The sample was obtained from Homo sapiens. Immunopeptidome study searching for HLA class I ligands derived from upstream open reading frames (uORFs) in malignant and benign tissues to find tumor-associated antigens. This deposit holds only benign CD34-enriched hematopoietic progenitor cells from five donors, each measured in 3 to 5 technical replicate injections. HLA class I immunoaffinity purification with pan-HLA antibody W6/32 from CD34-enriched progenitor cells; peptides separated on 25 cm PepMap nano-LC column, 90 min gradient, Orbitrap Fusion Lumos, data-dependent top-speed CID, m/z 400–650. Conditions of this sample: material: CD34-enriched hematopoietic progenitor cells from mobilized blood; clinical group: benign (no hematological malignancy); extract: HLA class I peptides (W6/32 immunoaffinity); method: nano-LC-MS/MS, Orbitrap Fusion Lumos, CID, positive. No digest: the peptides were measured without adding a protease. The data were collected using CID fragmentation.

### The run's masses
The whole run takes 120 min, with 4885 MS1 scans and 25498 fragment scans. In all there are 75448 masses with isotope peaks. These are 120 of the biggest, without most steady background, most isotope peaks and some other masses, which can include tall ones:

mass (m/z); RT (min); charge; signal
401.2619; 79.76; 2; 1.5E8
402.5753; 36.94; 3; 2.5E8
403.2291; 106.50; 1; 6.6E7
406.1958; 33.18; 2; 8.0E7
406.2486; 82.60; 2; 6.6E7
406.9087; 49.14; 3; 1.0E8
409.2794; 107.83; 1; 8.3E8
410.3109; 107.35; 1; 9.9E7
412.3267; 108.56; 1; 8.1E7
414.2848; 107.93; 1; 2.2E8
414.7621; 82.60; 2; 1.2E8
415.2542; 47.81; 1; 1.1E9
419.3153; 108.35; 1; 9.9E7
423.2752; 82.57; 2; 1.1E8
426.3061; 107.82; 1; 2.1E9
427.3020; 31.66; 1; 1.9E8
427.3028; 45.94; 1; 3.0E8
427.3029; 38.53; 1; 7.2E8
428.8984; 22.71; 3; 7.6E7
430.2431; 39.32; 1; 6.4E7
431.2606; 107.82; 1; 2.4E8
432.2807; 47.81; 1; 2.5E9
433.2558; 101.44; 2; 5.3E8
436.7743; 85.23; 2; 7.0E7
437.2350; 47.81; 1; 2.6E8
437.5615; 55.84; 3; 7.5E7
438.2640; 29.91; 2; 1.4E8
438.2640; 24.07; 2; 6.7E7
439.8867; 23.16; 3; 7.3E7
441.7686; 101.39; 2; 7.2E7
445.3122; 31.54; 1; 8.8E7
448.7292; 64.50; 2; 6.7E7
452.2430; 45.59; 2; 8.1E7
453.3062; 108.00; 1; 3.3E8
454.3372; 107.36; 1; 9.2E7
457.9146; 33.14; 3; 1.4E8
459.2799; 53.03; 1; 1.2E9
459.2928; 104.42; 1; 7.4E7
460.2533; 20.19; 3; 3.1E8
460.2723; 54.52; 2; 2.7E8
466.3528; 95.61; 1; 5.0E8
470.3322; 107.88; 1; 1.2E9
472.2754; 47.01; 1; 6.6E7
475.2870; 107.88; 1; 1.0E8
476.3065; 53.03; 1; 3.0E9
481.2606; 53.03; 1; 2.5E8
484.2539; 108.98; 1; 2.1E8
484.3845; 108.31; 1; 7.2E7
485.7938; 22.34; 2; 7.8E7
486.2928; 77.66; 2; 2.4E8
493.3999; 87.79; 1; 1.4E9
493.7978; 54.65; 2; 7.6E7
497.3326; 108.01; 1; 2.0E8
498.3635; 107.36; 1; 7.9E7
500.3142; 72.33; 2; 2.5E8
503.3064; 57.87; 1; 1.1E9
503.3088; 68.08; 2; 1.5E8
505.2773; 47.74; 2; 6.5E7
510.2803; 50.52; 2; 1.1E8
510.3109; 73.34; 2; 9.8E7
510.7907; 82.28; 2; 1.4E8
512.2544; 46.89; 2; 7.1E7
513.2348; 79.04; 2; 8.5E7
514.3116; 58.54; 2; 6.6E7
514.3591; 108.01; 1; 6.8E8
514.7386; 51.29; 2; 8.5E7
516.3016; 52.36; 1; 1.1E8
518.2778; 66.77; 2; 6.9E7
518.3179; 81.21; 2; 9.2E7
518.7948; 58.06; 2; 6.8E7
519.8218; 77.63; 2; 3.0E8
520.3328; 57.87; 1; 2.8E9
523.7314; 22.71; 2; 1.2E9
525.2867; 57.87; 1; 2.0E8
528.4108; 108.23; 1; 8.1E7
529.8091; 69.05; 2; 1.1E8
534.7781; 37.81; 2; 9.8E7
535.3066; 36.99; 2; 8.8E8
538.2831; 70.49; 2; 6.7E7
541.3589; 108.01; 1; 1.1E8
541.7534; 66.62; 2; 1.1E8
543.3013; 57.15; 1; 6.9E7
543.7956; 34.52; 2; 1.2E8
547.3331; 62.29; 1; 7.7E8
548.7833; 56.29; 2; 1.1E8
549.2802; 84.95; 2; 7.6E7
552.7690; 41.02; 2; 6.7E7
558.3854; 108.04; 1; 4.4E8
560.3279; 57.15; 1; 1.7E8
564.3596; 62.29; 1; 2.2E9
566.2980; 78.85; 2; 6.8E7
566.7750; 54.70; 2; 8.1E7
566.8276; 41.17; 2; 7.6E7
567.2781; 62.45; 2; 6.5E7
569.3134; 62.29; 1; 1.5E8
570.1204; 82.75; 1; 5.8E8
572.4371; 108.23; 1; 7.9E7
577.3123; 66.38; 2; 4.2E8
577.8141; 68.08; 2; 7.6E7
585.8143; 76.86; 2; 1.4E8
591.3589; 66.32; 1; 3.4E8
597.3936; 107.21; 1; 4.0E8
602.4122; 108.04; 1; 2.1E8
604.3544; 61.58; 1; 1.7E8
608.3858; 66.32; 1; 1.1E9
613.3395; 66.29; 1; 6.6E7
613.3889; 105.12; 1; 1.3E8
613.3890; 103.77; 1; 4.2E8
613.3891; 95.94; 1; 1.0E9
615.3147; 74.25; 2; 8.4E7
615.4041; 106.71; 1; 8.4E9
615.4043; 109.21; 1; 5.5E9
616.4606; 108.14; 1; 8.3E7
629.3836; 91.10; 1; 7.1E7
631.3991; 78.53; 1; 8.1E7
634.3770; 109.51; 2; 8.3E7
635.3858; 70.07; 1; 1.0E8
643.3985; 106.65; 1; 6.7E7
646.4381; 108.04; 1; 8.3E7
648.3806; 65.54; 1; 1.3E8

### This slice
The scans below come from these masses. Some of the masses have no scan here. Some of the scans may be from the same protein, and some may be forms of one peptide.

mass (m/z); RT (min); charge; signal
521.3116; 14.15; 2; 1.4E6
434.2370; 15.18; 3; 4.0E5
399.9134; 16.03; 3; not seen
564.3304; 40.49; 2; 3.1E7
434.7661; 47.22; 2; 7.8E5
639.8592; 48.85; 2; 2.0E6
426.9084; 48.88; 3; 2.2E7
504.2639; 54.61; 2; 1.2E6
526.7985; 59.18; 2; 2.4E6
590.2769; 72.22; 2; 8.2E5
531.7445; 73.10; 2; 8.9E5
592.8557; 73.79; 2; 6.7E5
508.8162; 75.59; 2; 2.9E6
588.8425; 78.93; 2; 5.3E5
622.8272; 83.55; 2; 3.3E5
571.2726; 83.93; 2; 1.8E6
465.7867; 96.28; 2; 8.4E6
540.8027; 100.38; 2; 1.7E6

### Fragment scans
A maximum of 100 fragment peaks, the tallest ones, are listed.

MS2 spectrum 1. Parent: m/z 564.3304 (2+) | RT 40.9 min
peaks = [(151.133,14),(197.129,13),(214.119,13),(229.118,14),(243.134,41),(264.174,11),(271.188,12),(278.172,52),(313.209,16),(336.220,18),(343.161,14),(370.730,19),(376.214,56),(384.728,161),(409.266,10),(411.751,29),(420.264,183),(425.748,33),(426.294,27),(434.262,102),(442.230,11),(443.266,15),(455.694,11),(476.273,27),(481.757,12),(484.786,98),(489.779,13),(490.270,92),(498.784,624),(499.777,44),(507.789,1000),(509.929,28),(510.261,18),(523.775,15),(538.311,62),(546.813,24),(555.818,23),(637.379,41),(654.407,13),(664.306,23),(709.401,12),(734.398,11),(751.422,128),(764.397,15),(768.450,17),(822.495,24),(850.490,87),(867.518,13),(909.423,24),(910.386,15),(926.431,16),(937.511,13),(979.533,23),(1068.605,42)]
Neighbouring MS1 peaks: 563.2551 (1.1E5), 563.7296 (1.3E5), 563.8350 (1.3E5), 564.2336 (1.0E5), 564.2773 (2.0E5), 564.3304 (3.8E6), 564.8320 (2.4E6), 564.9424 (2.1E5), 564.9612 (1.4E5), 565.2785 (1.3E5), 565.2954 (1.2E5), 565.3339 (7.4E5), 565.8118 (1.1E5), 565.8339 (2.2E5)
Best match: RRIEVNVEL (confidence 99%)
Matched peaks: int. VN (214.119), int. EV (229.118), y2-H2O (243.134), b4 2+ (278.172), b2 (313.209), int. EVN (343.161), b6-NH3 2+ (376.214), b6 2+ (384.728), b3-NH3 (409.266), b7-NH3 2+ (425.748), b3 (426.294), b7 2+ (434.262), int. EVNV (442.230), b8-H2O 2+ (489.779), b8-NH3 2+ (490.270), b8 2+ (498.784), b4-NH3 (538.311), p-NH3 2+ (555.818), b5-NH3 (637.379), b5 (654.407), b6-NH3 (751.422), b6 (768.450), b7-NH3 (850.490), b7 (867.518), b8-NH3 (979.533)

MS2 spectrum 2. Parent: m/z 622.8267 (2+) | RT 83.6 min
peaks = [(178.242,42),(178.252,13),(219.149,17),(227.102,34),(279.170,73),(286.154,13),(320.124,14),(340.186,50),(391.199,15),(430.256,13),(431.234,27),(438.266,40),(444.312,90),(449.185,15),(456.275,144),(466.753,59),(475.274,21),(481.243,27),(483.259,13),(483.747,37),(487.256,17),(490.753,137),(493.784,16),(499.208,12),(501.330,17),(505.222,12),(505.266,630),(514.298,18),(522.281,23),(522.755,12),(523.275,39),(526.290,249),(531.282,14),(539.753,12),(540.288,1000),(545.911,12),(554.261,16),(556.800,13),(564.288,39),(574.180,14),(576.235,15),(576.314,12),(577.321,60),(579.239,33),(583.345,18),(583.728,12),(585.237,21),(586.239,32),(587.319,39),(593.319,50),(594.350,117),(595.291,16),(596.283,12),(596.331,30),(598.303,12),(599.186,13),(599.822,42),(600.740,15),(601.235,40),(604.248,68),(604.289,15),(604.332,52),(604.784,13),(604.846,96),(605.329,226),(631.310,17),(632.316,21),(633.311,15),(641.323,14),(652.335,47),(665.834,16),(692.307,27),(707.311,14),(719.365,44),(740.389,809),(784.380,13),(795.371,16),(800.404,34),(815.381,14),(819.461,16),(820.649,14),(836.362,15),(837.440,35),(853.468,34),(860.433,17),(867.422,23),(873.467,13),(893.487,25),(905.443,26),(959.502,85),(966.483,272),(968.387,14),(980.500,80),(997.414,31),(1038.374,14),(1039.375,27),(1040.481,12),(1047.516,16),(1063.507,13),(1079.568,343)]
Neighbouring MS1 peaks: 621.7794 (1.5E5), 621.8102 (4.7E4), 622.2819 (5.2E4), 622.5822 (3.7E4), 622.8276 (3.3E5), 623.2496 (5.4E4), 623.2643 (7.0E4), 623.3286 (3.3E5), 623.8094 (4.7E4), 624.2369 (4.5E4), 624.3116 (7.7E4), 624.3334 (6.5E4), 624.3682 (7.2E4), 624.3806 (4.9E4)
Best match: VWVHAFPELF (confidence 99%)
Matched peaks: int. PE (227.102), y2 (279.170), b2 (286.154), int. PEL (340.186), b8 2+ (483.747), y4-H2O (487.256), y4 (505.266), b4 (522.281), b9-H2O 2+ (531.282), b9 2+ (540.288), y9-H2O 2+ (564.288), b5 (593.319), y5 (652.335), b6 (740.389), b7 (837.440), y7 (860.433), y8 (959.502), b8 (966.483), b9 (1079.568)

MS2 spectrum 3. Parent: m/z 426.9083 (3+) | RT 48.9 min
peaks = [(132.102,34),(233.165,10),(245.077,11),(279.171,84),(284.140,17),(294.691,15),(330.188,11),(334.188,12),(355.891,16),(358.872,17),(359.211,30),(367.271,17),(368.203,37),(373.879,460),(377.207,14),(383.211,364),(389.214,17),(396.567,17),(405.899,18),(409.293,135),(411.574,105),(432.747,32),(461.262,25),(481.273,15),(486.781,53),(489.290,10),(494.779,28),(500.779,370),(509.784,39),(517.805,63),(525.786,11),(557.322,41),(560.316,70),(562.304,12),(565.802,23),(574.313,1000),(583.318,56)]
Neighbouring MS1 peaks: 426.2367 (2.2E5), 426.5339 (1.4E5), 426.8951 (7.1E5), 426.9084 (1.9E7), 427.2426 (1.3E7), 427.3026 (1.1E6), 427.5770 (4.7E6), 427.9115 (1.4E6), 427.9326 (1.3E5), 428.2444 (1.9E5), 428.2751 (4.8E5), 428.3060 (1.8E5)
Best match: RRFKEPWFL (confidence 99%)
Matched peaks: y1 (132.102), y2 (279.171), int. PW (284.140), b4 2+ (294.691), b5 2+ (359.211), b7 2+ (500.779), y4 (562.304), b8-NH3 2+ (565.802), b8 2+ (574.313)

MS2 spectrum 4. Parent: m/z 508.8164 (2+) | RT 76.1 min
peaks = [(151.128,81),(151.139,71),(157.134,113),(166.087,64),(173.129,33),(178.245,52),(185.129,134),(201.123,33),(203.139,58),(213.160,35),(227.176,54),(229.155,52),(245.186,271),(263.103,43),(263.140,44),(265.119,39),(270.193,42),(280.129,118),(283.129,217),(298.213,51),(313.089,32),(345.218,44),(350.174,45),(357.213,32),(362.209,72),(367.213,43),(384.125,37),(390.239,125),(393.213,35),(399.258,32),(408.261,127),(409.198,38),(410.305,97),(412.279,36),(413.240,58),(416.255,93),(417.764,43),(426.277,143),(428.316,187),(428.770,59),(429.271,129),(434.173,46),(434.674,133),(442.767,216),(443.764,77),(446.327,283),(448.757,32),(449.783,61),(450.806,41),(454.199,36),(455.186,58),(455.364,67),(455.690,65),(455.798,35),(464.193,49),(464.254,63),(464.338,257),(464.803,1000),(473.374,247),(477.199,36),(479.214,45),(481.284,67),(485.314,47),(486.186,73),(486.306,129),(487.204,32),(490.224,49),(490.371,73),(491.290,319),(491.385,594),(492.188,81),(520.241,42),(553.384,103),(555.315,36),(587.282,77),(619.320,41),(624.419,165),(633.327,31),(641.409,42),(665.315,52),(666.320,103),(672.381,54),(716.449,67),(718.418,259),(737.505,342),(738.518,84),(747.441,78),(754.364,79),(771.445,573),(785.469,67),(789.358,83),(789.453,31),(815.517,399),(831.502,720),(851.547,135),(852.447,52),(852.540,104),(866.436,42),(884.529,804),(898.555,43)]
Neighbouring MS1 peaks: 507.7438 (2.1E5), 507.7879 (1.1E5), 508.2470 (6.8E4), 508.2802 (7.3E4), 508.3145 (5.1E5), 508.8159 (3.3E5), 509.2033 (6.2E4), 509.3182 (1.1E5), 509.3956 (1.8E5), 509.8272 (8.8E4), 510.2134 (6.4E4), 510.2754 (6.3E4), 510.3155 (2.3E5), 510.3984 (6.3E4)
Best match: IRLGLALNF (confidence 90%)
Matched peaks: y1 (166.087), y2-NH3 (263.103), b2 (270.193), y2 (280.129), y3 (393.213), b8-NH3 2+ (417.764), b8 2+ (426.277), y8-NH3 2+ (443.764), y4 (464.254), b5 (553.384), b6 (624.419), b7 (737.505), y7 (747.441), b8 (851.547)
Another precursor seems to contribute: ALLDKMVLL, 2+, precursor 508.31. Ions: b2 (185.129), y2 (245.186), b3 (298.213), b4 (413.240), y6 (718.418), b7 (771.445), y7 (831.502), b8 (884.529)

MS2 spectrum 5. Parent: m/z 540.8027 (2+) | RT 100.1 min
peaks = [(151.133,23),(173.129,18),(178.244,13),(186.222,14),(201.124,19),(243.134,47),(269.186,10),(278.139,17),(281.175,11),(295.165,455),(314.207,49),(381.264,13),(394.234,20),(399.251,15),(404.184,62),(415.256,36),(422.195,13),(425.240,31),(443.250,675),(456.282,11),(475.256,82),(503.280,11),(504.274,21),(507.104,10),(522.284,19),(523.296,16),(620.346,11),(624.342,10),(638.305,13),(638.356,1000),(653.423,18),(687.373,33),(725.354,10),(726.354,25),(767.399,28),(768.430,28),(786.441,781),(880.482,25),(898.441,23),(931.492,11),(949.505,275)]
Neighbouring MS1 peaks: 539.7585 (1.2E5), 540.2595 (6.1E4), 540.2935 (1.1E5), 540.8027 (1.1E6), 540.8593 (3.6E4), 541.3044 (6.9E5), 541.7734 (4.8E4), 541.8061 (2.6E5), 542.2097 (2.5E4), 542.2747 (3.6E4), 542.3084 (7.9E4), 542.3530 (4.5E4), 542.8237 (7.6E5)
Best match: SLLEPFVYL (confidence 99%)
Matched peaks: a2 (173.129), b2 (201.124), int. LE (243.134), y2 (295.165), b3 (314.207), y3 (394.234), a4 (415.256), b4-H2O (425.240), b4 (443.250), y4-H2O (523.296), y5 (638.356), b6 (687.373), y6 (767.399), b7-H2O (768.430), b7 (786.441), y7 (880.482), b8-H2O (931.492), b8 (949.505)

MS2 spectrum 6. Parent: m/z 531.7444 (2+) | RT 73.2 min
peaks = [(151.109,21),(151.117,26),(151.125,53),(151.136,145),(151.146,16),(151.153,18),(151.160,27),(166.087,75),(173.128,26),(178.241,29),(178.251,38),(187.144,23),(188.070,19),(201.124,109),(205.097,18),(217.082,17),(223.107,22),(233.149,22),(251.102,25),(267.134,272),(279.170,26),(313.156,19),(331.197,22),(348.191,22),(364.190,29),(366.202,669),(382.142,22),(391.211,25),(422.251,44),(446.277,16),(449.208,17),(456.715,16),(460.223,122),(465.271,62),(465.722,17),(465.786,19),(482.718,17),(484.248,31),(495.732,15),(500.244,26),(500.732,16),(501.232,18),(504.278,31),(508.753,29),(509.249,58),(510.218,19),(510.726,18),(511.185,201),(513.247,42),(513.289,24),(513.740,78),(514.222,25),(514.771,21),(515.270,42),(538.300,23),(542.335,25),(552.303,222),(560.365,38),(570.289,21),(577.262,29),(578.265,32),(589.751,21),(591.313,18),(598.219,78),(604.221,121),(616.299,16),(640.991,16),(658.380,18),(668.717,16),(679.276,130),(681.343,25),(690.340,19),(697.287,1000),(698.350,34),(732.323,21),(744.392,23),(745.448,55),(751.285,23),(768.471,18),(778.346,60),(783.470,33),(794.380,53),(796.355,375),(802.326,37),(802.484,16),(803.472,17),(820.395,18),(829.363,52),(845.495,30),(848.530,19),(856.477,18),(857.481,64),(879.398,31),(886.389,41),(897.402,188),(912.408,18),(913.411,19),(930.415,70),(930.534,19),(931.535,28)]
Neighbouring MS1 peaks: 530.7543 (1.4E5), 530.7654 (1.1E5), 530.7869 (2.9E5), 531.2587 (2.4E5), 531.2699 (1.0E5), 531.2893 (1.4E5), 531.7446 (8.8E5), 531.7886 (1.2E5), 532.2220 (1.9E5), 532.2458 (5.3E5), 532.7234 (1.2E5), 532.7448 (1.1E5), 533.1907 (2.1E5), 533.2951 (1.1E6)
Best match: SYMESVVTF (confidence 99%)
Matched peaks: y1 (166.087), int. VT-CO (173.128), int. VT (201.124), int. ES (217.082), a2 (223.107), b2 (251.102), y2 (267.134), y3-H2O (348.191), y3 (366.202), b3 (382.142), y4 (465.271), b4 (511.185), y5 (552.303), b5 (598.219), b6-H2O (679.276), y6 (681.343), b6 (697.287), b7-H2O (778.346), y7-H2O (794.380), b7 (796.355), b8-H2O (879.398), b8 (897.402)

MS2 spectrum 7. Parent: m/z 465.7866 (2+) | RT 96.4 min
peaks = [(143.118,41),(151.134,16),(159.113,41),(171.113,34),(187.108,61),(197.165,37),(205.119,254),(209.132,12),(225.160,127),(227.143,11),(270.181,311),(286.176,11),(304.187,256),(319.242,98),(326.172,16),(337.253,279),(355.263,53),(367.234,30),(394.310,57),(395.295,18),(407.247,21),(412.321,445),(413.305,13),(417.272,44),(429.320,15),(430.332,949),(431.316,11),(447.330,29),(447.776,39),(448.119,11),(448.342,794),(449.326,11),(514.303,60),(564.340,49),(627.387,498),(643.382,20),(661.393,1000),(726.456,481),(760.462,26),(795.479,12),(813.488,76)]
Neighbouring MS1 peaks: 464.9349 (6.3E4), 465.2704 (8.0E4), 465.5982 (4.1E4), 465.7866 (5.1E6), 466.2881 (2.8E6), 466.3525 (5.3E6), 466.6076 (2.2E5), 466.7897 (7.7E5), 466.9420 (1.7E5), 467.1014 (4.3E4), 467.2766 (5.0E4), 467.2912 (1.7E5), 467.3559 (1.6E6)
Best match: GLVPFLVSV (confidence 99%)
Matched peaks: a2 (143.118), b2 (171.113), y2-H2O (187.108), y2 (205.119), b3 (270.181), y3-H2O (286.176), y3 (304.187), b4 (367.234), y4 (417.272), b5 (514.303), y5 (564.340), b6 (627.387), y6-H2O (643.382), y6 (661.393), b7 (726.456), y7 (760.462), b8-H2O (795.479), b8 (813.488)

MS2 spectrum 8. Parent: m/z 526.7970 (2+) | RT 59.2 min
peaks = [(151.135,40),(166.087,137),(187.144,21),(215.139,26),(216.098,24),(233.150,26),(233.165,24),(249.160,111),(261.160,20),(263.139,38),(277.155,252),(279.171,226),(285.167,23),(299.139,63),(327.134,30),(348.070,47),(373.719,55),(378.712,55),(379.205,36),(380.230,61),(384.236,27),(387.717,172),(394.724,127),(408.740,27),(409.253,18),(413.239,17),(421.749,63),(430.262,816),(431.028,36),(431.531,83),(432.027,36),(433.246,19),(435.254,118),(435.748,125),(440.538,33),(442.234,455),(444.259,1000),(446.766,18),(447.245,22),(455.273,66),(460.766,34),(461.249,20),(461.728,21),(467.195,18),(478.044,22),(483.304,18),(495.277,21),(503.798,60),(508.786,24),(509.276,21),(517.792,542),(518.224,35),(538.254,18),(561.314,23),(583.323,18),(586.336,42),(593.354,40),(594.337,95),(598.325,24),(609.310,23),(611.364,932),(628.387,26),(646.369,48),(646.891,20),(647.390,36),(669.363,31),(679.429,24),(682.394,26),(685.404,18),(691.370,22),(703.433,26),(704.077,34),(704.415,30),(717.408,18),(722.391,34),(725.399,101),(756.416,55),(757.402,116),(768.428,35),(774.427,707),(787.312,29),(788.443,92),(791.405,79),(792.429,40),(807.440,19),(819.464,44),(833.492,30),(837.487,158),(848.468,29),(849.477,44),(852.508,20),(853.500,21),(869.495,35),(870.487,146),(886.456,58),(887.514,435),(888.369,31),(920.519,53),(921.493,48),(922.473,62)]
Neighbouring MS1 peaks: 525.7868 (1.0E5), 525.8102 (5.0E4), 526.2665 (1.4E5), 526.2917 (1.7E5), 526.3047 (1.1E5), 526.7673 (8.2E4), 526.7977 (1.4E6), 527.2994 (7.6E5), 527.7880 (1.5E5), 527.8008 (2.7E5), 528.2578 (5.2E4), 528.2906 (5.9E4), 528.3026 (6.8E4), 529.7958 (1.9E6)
Best match: QRVAGVYLF (confidence 99%)
Matched peaks: y1 (166.087), int. YL-CO (249.160), y2-H2O (261.160), int. VY (263.139), int. YL (277.155), y2 (279.171), b2 (285.167), b7-H2O 2+ (378.712), b7-NH3 2+ (379.205), b3 (384.236), b7 2+ (387.717), int. GVYL (433.246), b8-H2O 2+ (435.254), b8-NH3 2+ (435.748), y3 (442.234), b8 2+ (444.259), b4 (455.273), p-H2O 2+ (517.792), b6-H2O (593.354), b6-NH3 (594.337), y5 (598.325), b6 (611.364), y6 (669.363), b7-H2O (756.416), b7-NH3 (757.402), y7 (768.428), b7 (774.427), b8-H2O (869.495), b8-NH3 (870.487), b8 (887.514)

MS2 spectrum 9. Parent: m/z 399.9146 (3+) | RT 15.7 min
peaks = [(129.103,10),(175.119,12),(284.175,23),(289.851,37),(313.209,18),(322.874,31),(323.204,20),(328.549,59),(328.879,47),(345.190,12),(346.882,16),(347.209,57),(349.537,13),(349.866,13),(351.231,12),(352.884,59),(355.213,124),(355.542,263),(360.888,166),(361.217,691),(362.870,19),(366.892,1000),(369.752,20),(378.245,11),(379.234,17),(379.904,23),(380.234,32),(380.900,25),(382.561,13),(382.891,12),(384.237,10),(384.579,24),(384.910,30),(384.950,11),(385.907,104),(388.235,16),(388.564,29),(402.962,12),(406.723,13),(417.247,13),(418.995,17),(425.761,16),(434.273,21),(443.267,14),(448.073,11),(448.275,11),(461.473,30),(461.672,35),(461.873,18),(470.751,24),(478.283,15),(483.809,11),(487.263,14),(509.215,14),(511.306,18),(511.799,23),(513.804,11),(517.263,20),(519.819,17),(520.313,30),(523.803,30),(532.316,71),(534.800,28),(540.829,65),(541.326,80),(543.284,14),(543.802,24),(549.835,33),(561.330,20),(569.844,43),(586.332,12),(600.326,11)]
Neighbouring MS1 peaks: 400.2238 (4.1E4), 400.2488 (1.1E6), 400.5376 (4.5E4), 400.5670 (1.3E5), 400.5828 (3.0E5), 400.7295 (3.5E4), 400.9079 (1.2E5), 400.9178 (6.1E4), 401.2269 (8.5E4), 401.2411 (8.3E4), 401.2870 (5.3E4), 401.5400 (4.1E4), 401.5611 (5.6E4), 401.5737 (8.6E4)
Best match: RRRRIEVNV (confidence 90%)
Matched peaks: b2 (313.209), b5 2+ (369.752), b6-NH3 2+ (425.761), b6 2+ (434.273), y7 2+ (443.267), b7 2+ (483.809), b8-NH3 2+ (532.316), b8 2+ (540.829), b8 2+ isotope (541.326)

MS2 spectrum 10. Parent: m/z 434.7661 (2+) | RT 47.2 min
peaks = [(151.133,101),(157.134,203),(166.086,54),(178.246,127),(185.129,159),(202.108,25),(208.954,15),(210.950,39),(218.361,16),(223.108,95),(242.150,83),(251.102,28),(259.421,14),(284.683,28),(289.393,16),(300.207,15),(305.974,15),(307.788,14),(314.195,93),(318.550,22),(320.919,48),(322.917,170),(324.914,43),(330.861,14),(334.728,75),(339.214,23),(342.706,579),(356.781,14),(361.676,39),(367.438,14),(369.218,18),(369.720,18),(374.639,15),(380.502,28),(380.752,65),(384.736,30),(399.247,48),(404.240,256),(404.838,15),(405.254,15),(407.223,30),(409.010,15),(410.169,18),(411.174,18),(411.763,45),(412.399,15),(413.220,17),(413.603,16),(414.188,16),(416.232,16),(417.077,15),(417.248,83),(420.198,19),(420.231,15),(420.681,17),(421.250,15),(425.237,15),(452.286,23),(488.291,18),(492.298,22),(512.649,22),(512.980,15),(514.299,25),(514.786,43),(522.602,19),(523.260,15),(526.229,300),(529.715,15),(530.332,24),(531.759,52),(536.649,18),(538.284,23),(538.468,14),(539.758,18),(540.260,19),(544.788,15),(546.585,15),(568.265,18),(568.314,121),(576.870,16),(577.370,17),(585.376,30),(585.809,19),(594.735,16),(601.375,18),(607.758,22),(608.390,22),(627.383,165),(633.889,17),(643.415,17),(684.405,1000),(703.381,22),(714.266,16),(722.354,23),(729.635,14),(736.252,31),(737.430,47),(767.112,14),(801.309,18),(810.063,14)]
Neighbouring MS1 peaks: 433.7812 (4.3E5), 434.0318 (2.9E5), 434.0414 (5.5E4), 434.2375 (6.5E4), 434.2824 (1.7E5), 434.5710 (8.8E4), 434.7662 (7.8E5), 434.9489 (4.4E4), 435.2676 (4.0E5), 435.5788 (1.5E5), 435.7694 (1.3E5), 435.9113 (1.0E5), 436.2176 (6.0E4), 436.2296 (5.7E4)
Best match: ALGPIREL (confidence 95%)
Matched peaks: a2 (157.134), b2 (185.129), b3 (242.150), y5 2+ (314.195), y6 2+ (342.706), b7 2+ (369.218), y7 2+ (399.247), y3 (417.248), b5 (452.286), y4 (530.332), b6 (608.390), y5 (627.383), y6 (684.405), b7 (737.430)

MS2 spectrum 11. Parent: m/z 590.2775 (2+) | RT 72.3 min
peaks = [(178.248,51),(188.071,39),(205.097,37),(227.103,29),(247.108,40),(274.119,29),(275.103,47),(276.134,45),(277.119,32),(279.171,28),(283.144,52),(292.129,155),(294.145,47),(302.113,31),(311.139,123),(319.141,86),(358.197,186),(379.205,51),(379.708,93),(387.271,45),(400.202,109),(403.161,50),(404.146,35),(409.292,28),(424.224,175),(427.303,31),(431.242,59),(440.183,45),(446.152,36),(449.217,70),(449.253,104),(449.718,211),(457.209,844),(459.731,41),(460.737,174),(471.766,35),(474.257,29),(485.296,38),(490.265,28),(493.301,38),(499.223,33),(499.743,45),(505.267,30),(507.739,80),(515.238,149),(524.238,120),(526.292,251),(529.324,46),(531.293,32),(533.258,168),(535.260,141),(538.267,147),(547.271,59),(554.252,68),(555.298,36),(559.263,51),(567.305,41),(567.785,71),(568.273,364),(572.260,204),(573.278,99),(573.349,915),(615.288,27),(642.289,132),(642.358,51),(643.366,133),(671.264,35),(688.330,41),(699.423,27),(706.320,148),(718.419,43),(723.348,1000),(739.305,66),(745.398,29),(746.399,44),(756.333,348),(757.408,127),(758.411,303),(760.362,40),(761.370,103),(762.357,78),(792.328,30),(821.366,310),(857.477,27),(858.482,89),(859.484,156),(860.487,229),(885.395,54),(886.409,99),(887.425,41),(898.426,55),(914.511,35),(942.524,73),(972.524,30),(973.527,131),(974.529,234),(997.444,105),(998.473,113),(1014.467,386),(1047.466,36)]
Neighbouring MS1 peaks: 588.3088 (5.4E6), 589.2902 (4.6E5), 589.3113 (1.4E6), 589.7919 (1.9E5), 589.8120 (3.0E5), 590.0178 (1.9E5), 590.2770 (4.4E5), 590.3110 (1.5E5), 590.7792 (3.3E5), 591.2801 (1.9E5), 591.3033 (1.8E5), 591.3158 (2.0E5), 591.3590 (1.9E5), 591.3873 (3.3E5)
Best match: FYINGQYQF (confidence 99%)
Matched peaks: y2-H2O (276.134), y2-NH3 (277.119), a2 (283.144), y2 (294.145), b2 (311.139), b3 (424.224), y3-NH3 (440.183), y3 (457.209), b4 (538.267), y5 (642.289), b6-NH3 (706.320), b6 (723.348), y6-NH3 (739.305), y6 (756.333), b7 (886.409), b8-NH3 (997.444), b8 (1014.467)

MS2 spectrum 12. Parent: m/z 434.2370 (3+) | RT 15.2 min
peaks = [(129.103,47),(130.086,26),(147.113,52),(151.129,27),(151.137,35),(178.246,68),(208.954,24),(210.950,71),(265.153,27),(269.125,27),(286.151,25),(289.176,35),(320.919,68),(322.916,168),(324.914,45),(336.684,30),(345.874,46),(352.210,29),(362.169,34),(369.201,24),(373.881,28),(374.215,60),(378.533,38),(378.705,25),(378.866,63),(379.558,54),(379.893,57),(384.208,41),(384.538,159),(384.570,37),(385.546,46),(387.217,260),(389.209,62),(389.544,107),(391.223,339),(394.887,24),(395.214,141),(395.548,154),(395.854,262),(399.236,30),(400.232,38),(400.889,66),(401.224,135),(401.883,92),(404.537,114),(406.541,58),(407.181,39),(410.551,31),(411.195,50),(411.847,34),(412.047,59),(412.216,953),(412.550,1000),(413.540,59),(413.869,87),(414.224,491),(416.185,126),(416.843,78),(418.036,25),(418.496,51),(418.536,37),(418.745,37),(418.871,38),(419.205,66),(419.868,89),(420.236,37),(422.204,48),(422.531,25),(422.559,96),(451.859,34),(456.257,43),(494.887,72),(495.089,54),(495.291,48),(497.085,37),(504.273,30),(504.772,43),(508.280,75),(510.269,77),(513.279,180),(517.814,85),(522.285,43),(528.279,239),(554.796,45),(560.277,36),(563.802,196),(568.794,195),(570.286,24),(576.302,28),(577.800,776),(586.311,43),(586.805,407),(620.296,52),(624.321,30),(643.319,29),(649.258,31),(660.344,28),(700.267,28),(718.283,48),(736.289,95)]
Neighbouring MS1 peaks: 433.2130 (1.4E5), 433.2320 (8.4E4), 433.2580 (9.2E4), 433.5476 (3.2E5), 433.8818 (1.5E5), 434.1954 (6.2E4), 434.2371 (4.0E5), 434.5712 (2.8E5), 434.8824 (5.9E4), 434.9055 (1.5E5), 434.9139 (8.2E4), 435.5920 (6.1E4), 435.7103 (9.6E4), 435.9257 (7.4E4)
Best match: ERIEINRNEK (confidence 99%)
Matched peaks: y1-H2O (129.103), y1-NH3 (130.086), y1 (147.113), b2-NH3 (269.125), b2 (286.151), b6-H2O 2+ (369.201), y6-NH3 2+ (378.705), y6 2+ (387.217), y9 3+ (391.223), b3 (399.236), b7 2+ (456.257), b8-H2O 2+ (504.273), y8 2+ (508.280), b4-H2O (510.269), b8 2+ (513.279), b4 (528.279), b9-H2O 2+ (568.794), b9 2+ (577.800), y5-NH3 (643.319), y5 (660.344)

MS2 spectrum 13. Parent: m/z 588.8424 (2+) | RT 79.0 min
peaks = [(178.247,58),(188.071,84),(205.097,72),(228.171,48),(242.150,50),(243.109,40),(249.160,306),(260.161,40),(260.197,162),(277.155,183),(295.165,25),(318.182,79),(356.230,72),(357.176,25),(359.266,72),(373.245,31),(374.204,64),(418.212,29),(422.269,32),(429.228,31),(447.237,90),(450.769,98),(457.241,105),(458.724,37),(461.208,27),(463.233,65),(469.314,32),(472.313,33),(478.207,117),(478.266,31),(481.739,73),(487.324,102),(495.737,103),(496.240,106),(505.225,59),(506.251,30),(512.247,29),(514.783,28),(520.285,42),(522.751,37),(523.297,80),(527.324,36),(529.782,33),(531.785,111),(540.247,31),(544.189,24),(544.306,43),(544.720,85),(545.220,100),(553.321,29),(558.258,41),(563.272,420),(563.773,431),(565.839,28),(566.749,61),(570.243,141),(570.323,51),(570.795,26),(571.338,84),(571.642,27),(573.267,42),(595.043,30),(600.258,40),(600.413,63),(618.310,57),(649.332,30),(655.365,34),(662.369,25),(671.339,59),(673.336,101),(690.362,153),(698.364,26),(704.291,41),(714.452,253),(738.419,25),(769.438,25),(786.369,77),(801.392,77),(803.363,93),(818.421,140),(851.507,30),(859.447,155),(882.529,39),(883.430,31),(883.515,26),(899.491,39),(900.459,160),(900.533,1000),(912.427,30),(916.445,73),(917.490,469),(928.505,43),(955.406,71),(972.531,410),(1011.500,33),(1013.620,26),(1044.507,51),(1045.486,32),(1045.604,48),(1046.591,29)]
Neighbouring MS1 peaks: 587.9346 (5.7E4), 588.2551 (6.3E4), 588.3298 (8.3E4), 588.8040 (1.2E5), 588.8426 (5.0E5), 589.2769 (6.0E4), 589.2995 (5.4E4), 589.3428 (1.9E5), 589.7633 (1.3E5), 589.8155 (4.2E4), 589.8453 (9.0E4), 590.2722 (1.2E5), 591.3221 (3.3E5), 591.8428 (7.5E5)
Best match: YLWNLQVKL (confidence 99%)
Matched peaks: int. VK (228.171), int. LQ (242.150), a2 (249.160), y2 (260.197), b2 (277.155), int. QVK (356.230), y3 (359.266), y7 2+ (450.769), b3 (463.233), y4-H2O (469.314), y4 (487.324), b8-NH3 2+ (514.783), b8 2+ (523.297), y5 (600.413), a5 (662.369), b5-NH3 (673.336), b5 (690.362), y6 (714.452), b6-NH3 (801.392), b6 (818.421), b7-NH3 (900.459), y7 (900.533), b7 (917.490), y8 (1013.620)

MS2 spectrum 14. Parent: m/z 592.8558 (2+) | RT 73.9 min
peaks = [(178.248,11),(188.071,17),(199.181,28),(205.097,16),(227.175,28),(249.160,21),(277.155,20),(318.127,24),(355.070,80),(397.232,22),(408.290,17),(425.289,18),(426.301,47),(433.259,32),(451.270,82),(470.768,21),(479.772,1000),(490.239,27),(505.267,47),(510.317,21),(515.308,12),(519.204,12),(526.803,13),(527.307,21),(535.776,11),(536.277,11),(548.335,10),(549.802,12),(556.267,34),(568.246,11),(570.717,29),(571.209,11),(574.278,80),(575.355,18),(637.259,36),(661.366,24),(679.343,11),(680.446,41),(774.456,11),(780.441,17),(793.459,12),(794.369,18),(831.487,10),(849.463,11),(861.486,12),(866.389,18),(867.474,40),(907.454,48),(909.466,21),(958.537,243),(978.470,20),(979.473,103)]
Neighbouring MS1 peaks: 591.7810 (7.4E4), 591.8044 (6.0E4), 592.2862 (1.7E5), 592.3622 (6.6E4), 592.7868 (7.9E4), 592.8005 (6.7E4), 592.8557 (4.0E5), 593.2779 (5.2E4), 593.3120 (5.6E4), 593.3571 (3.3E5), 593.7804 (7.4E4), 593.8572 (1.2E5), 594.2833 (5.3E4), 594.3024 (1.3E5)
Best match: ILPSLRPELF (confidence 99%)
Matched peaks: a2 (199.181), b2 (227.175), y8-H2O 2+ (470.768), y8 2+ (479.772), y4 (505.267), b9 2+ (510.317), y9-H2O 2+ (527.307), y5 (661.366), b6 (680.446), y6 (774.456), y7 (861.486), y8 (958.537)

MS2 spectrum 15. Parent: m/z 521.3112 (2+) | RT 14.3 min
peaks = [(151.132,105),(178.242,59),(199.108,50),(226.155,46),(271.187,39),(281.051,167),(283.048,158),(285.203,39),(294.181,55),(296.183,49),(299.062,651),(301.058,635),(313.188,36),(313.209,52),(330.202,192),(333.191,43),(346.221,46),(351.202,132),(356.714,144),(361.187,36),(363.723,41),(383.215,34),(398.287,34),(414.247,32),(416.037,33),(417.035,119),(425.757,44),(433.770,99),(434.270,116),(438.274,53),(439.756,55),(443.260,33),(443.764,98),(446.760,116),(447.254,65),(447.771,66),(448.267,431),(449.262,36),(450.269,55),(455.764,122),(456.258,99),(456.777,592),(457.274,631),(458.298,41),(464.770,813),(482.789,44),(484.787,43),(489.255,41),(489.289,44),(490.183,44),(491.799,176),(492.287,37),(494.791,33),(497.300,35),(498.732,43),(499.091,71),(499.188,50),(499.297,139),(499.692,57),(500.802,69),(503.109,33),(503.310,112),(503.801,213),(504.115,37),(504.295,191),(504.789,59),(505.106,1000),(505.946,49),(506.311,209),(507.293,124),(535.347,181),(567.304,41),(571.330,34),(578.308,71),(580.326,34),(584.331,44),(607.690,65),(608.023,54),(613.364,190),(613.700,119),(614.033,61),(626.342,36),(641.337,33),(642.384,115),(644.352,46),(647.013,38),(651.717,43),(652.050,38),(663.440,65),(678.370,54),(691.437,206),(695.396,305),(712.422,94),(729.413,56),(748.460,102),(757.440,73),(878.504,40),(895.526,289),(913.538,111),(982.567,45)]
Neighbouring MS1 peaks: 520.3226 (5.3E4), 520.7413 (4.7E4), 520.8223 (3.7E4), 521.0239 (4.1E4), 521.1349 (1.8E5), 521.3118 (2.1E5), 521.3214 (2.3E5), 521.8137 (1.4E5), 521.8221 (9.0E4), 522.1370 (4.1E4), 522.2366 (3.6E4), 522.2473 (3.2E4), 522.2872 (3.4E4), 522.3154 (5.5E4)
Best match: RRSPSKPTL (confidence 90%)
Matched peaks: b2-NH3 (296.183), b2 (313.209), y3 (330.202), b6 2+ (356.714), b3-NH3 (383.215), y8 2+ (443.260), b8-H2O 2+ (446.760), b8-NH3 2+ (447.254), b8 2+ (455.764), y4 (458.298), b4 (497.300), b5-NH3 (567.304), b5 (584.331), y6 (642.384), b6-NH3 (695.396), b6 (712.422), y7 (729.413)

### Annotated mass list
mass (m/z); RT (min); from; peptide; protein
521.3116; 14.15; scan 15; RRSPSKPTL; CEP57
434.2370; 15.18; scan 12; ERIEINRNEK; MKI67
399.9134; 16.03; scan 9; RRRRIEVNV; KPNA2
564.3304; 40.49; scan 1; RRIEVNVEL; KPNA2
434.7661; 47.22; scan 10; ALGPIREL; SPAST
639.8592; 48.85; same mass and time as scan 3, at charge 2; RRFKEPWFL; ZNF217 (or a close relative)
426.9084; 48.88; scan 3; RRFKEPWFL; ZNF217 (or a close relative)
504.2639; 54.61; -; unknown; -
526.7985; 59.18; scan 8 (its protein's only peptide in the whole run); QRVAGVYLF; PTDSS1 (rests on one peptide)
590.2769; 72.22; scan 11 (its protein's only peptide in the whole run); FYINGQYQF; N4BP2 (rests on one peptide)
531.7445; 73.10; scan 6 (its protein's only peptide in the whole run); SYMESVVTF; BCAS3 (rests on one peptide)
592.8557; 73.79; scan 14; ILPSLRPELF; SPAST
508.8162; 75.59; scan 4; IRLGLALNF; YWHAH (or a close relative)
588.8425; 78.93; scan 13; YLWNLQVKL; RMC1
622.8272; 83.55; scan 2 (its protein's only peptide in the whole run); VWVHAFPELF; ATXN10 (rests on one peptide)
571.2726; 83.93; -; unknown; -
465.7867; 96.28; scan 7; GLVPFLVSV; KPNA2
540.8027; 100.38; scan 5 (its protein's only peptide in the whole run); SLLEPFVYL; NKIRAS2 (rests on one peptide)

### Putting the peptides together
- Scans 1, 7 and 9: 3 peptides of Importin subunit alpha-1 (KPNA2, P52292). These scans cover residues 28-38 and 377-385 of its 529 residues.
- Scans 10 and 14: 2 peptides of Spastin (SPAST, Q9UBP0). These scans cover residues 359-368 and 557-564 of its 616 residues.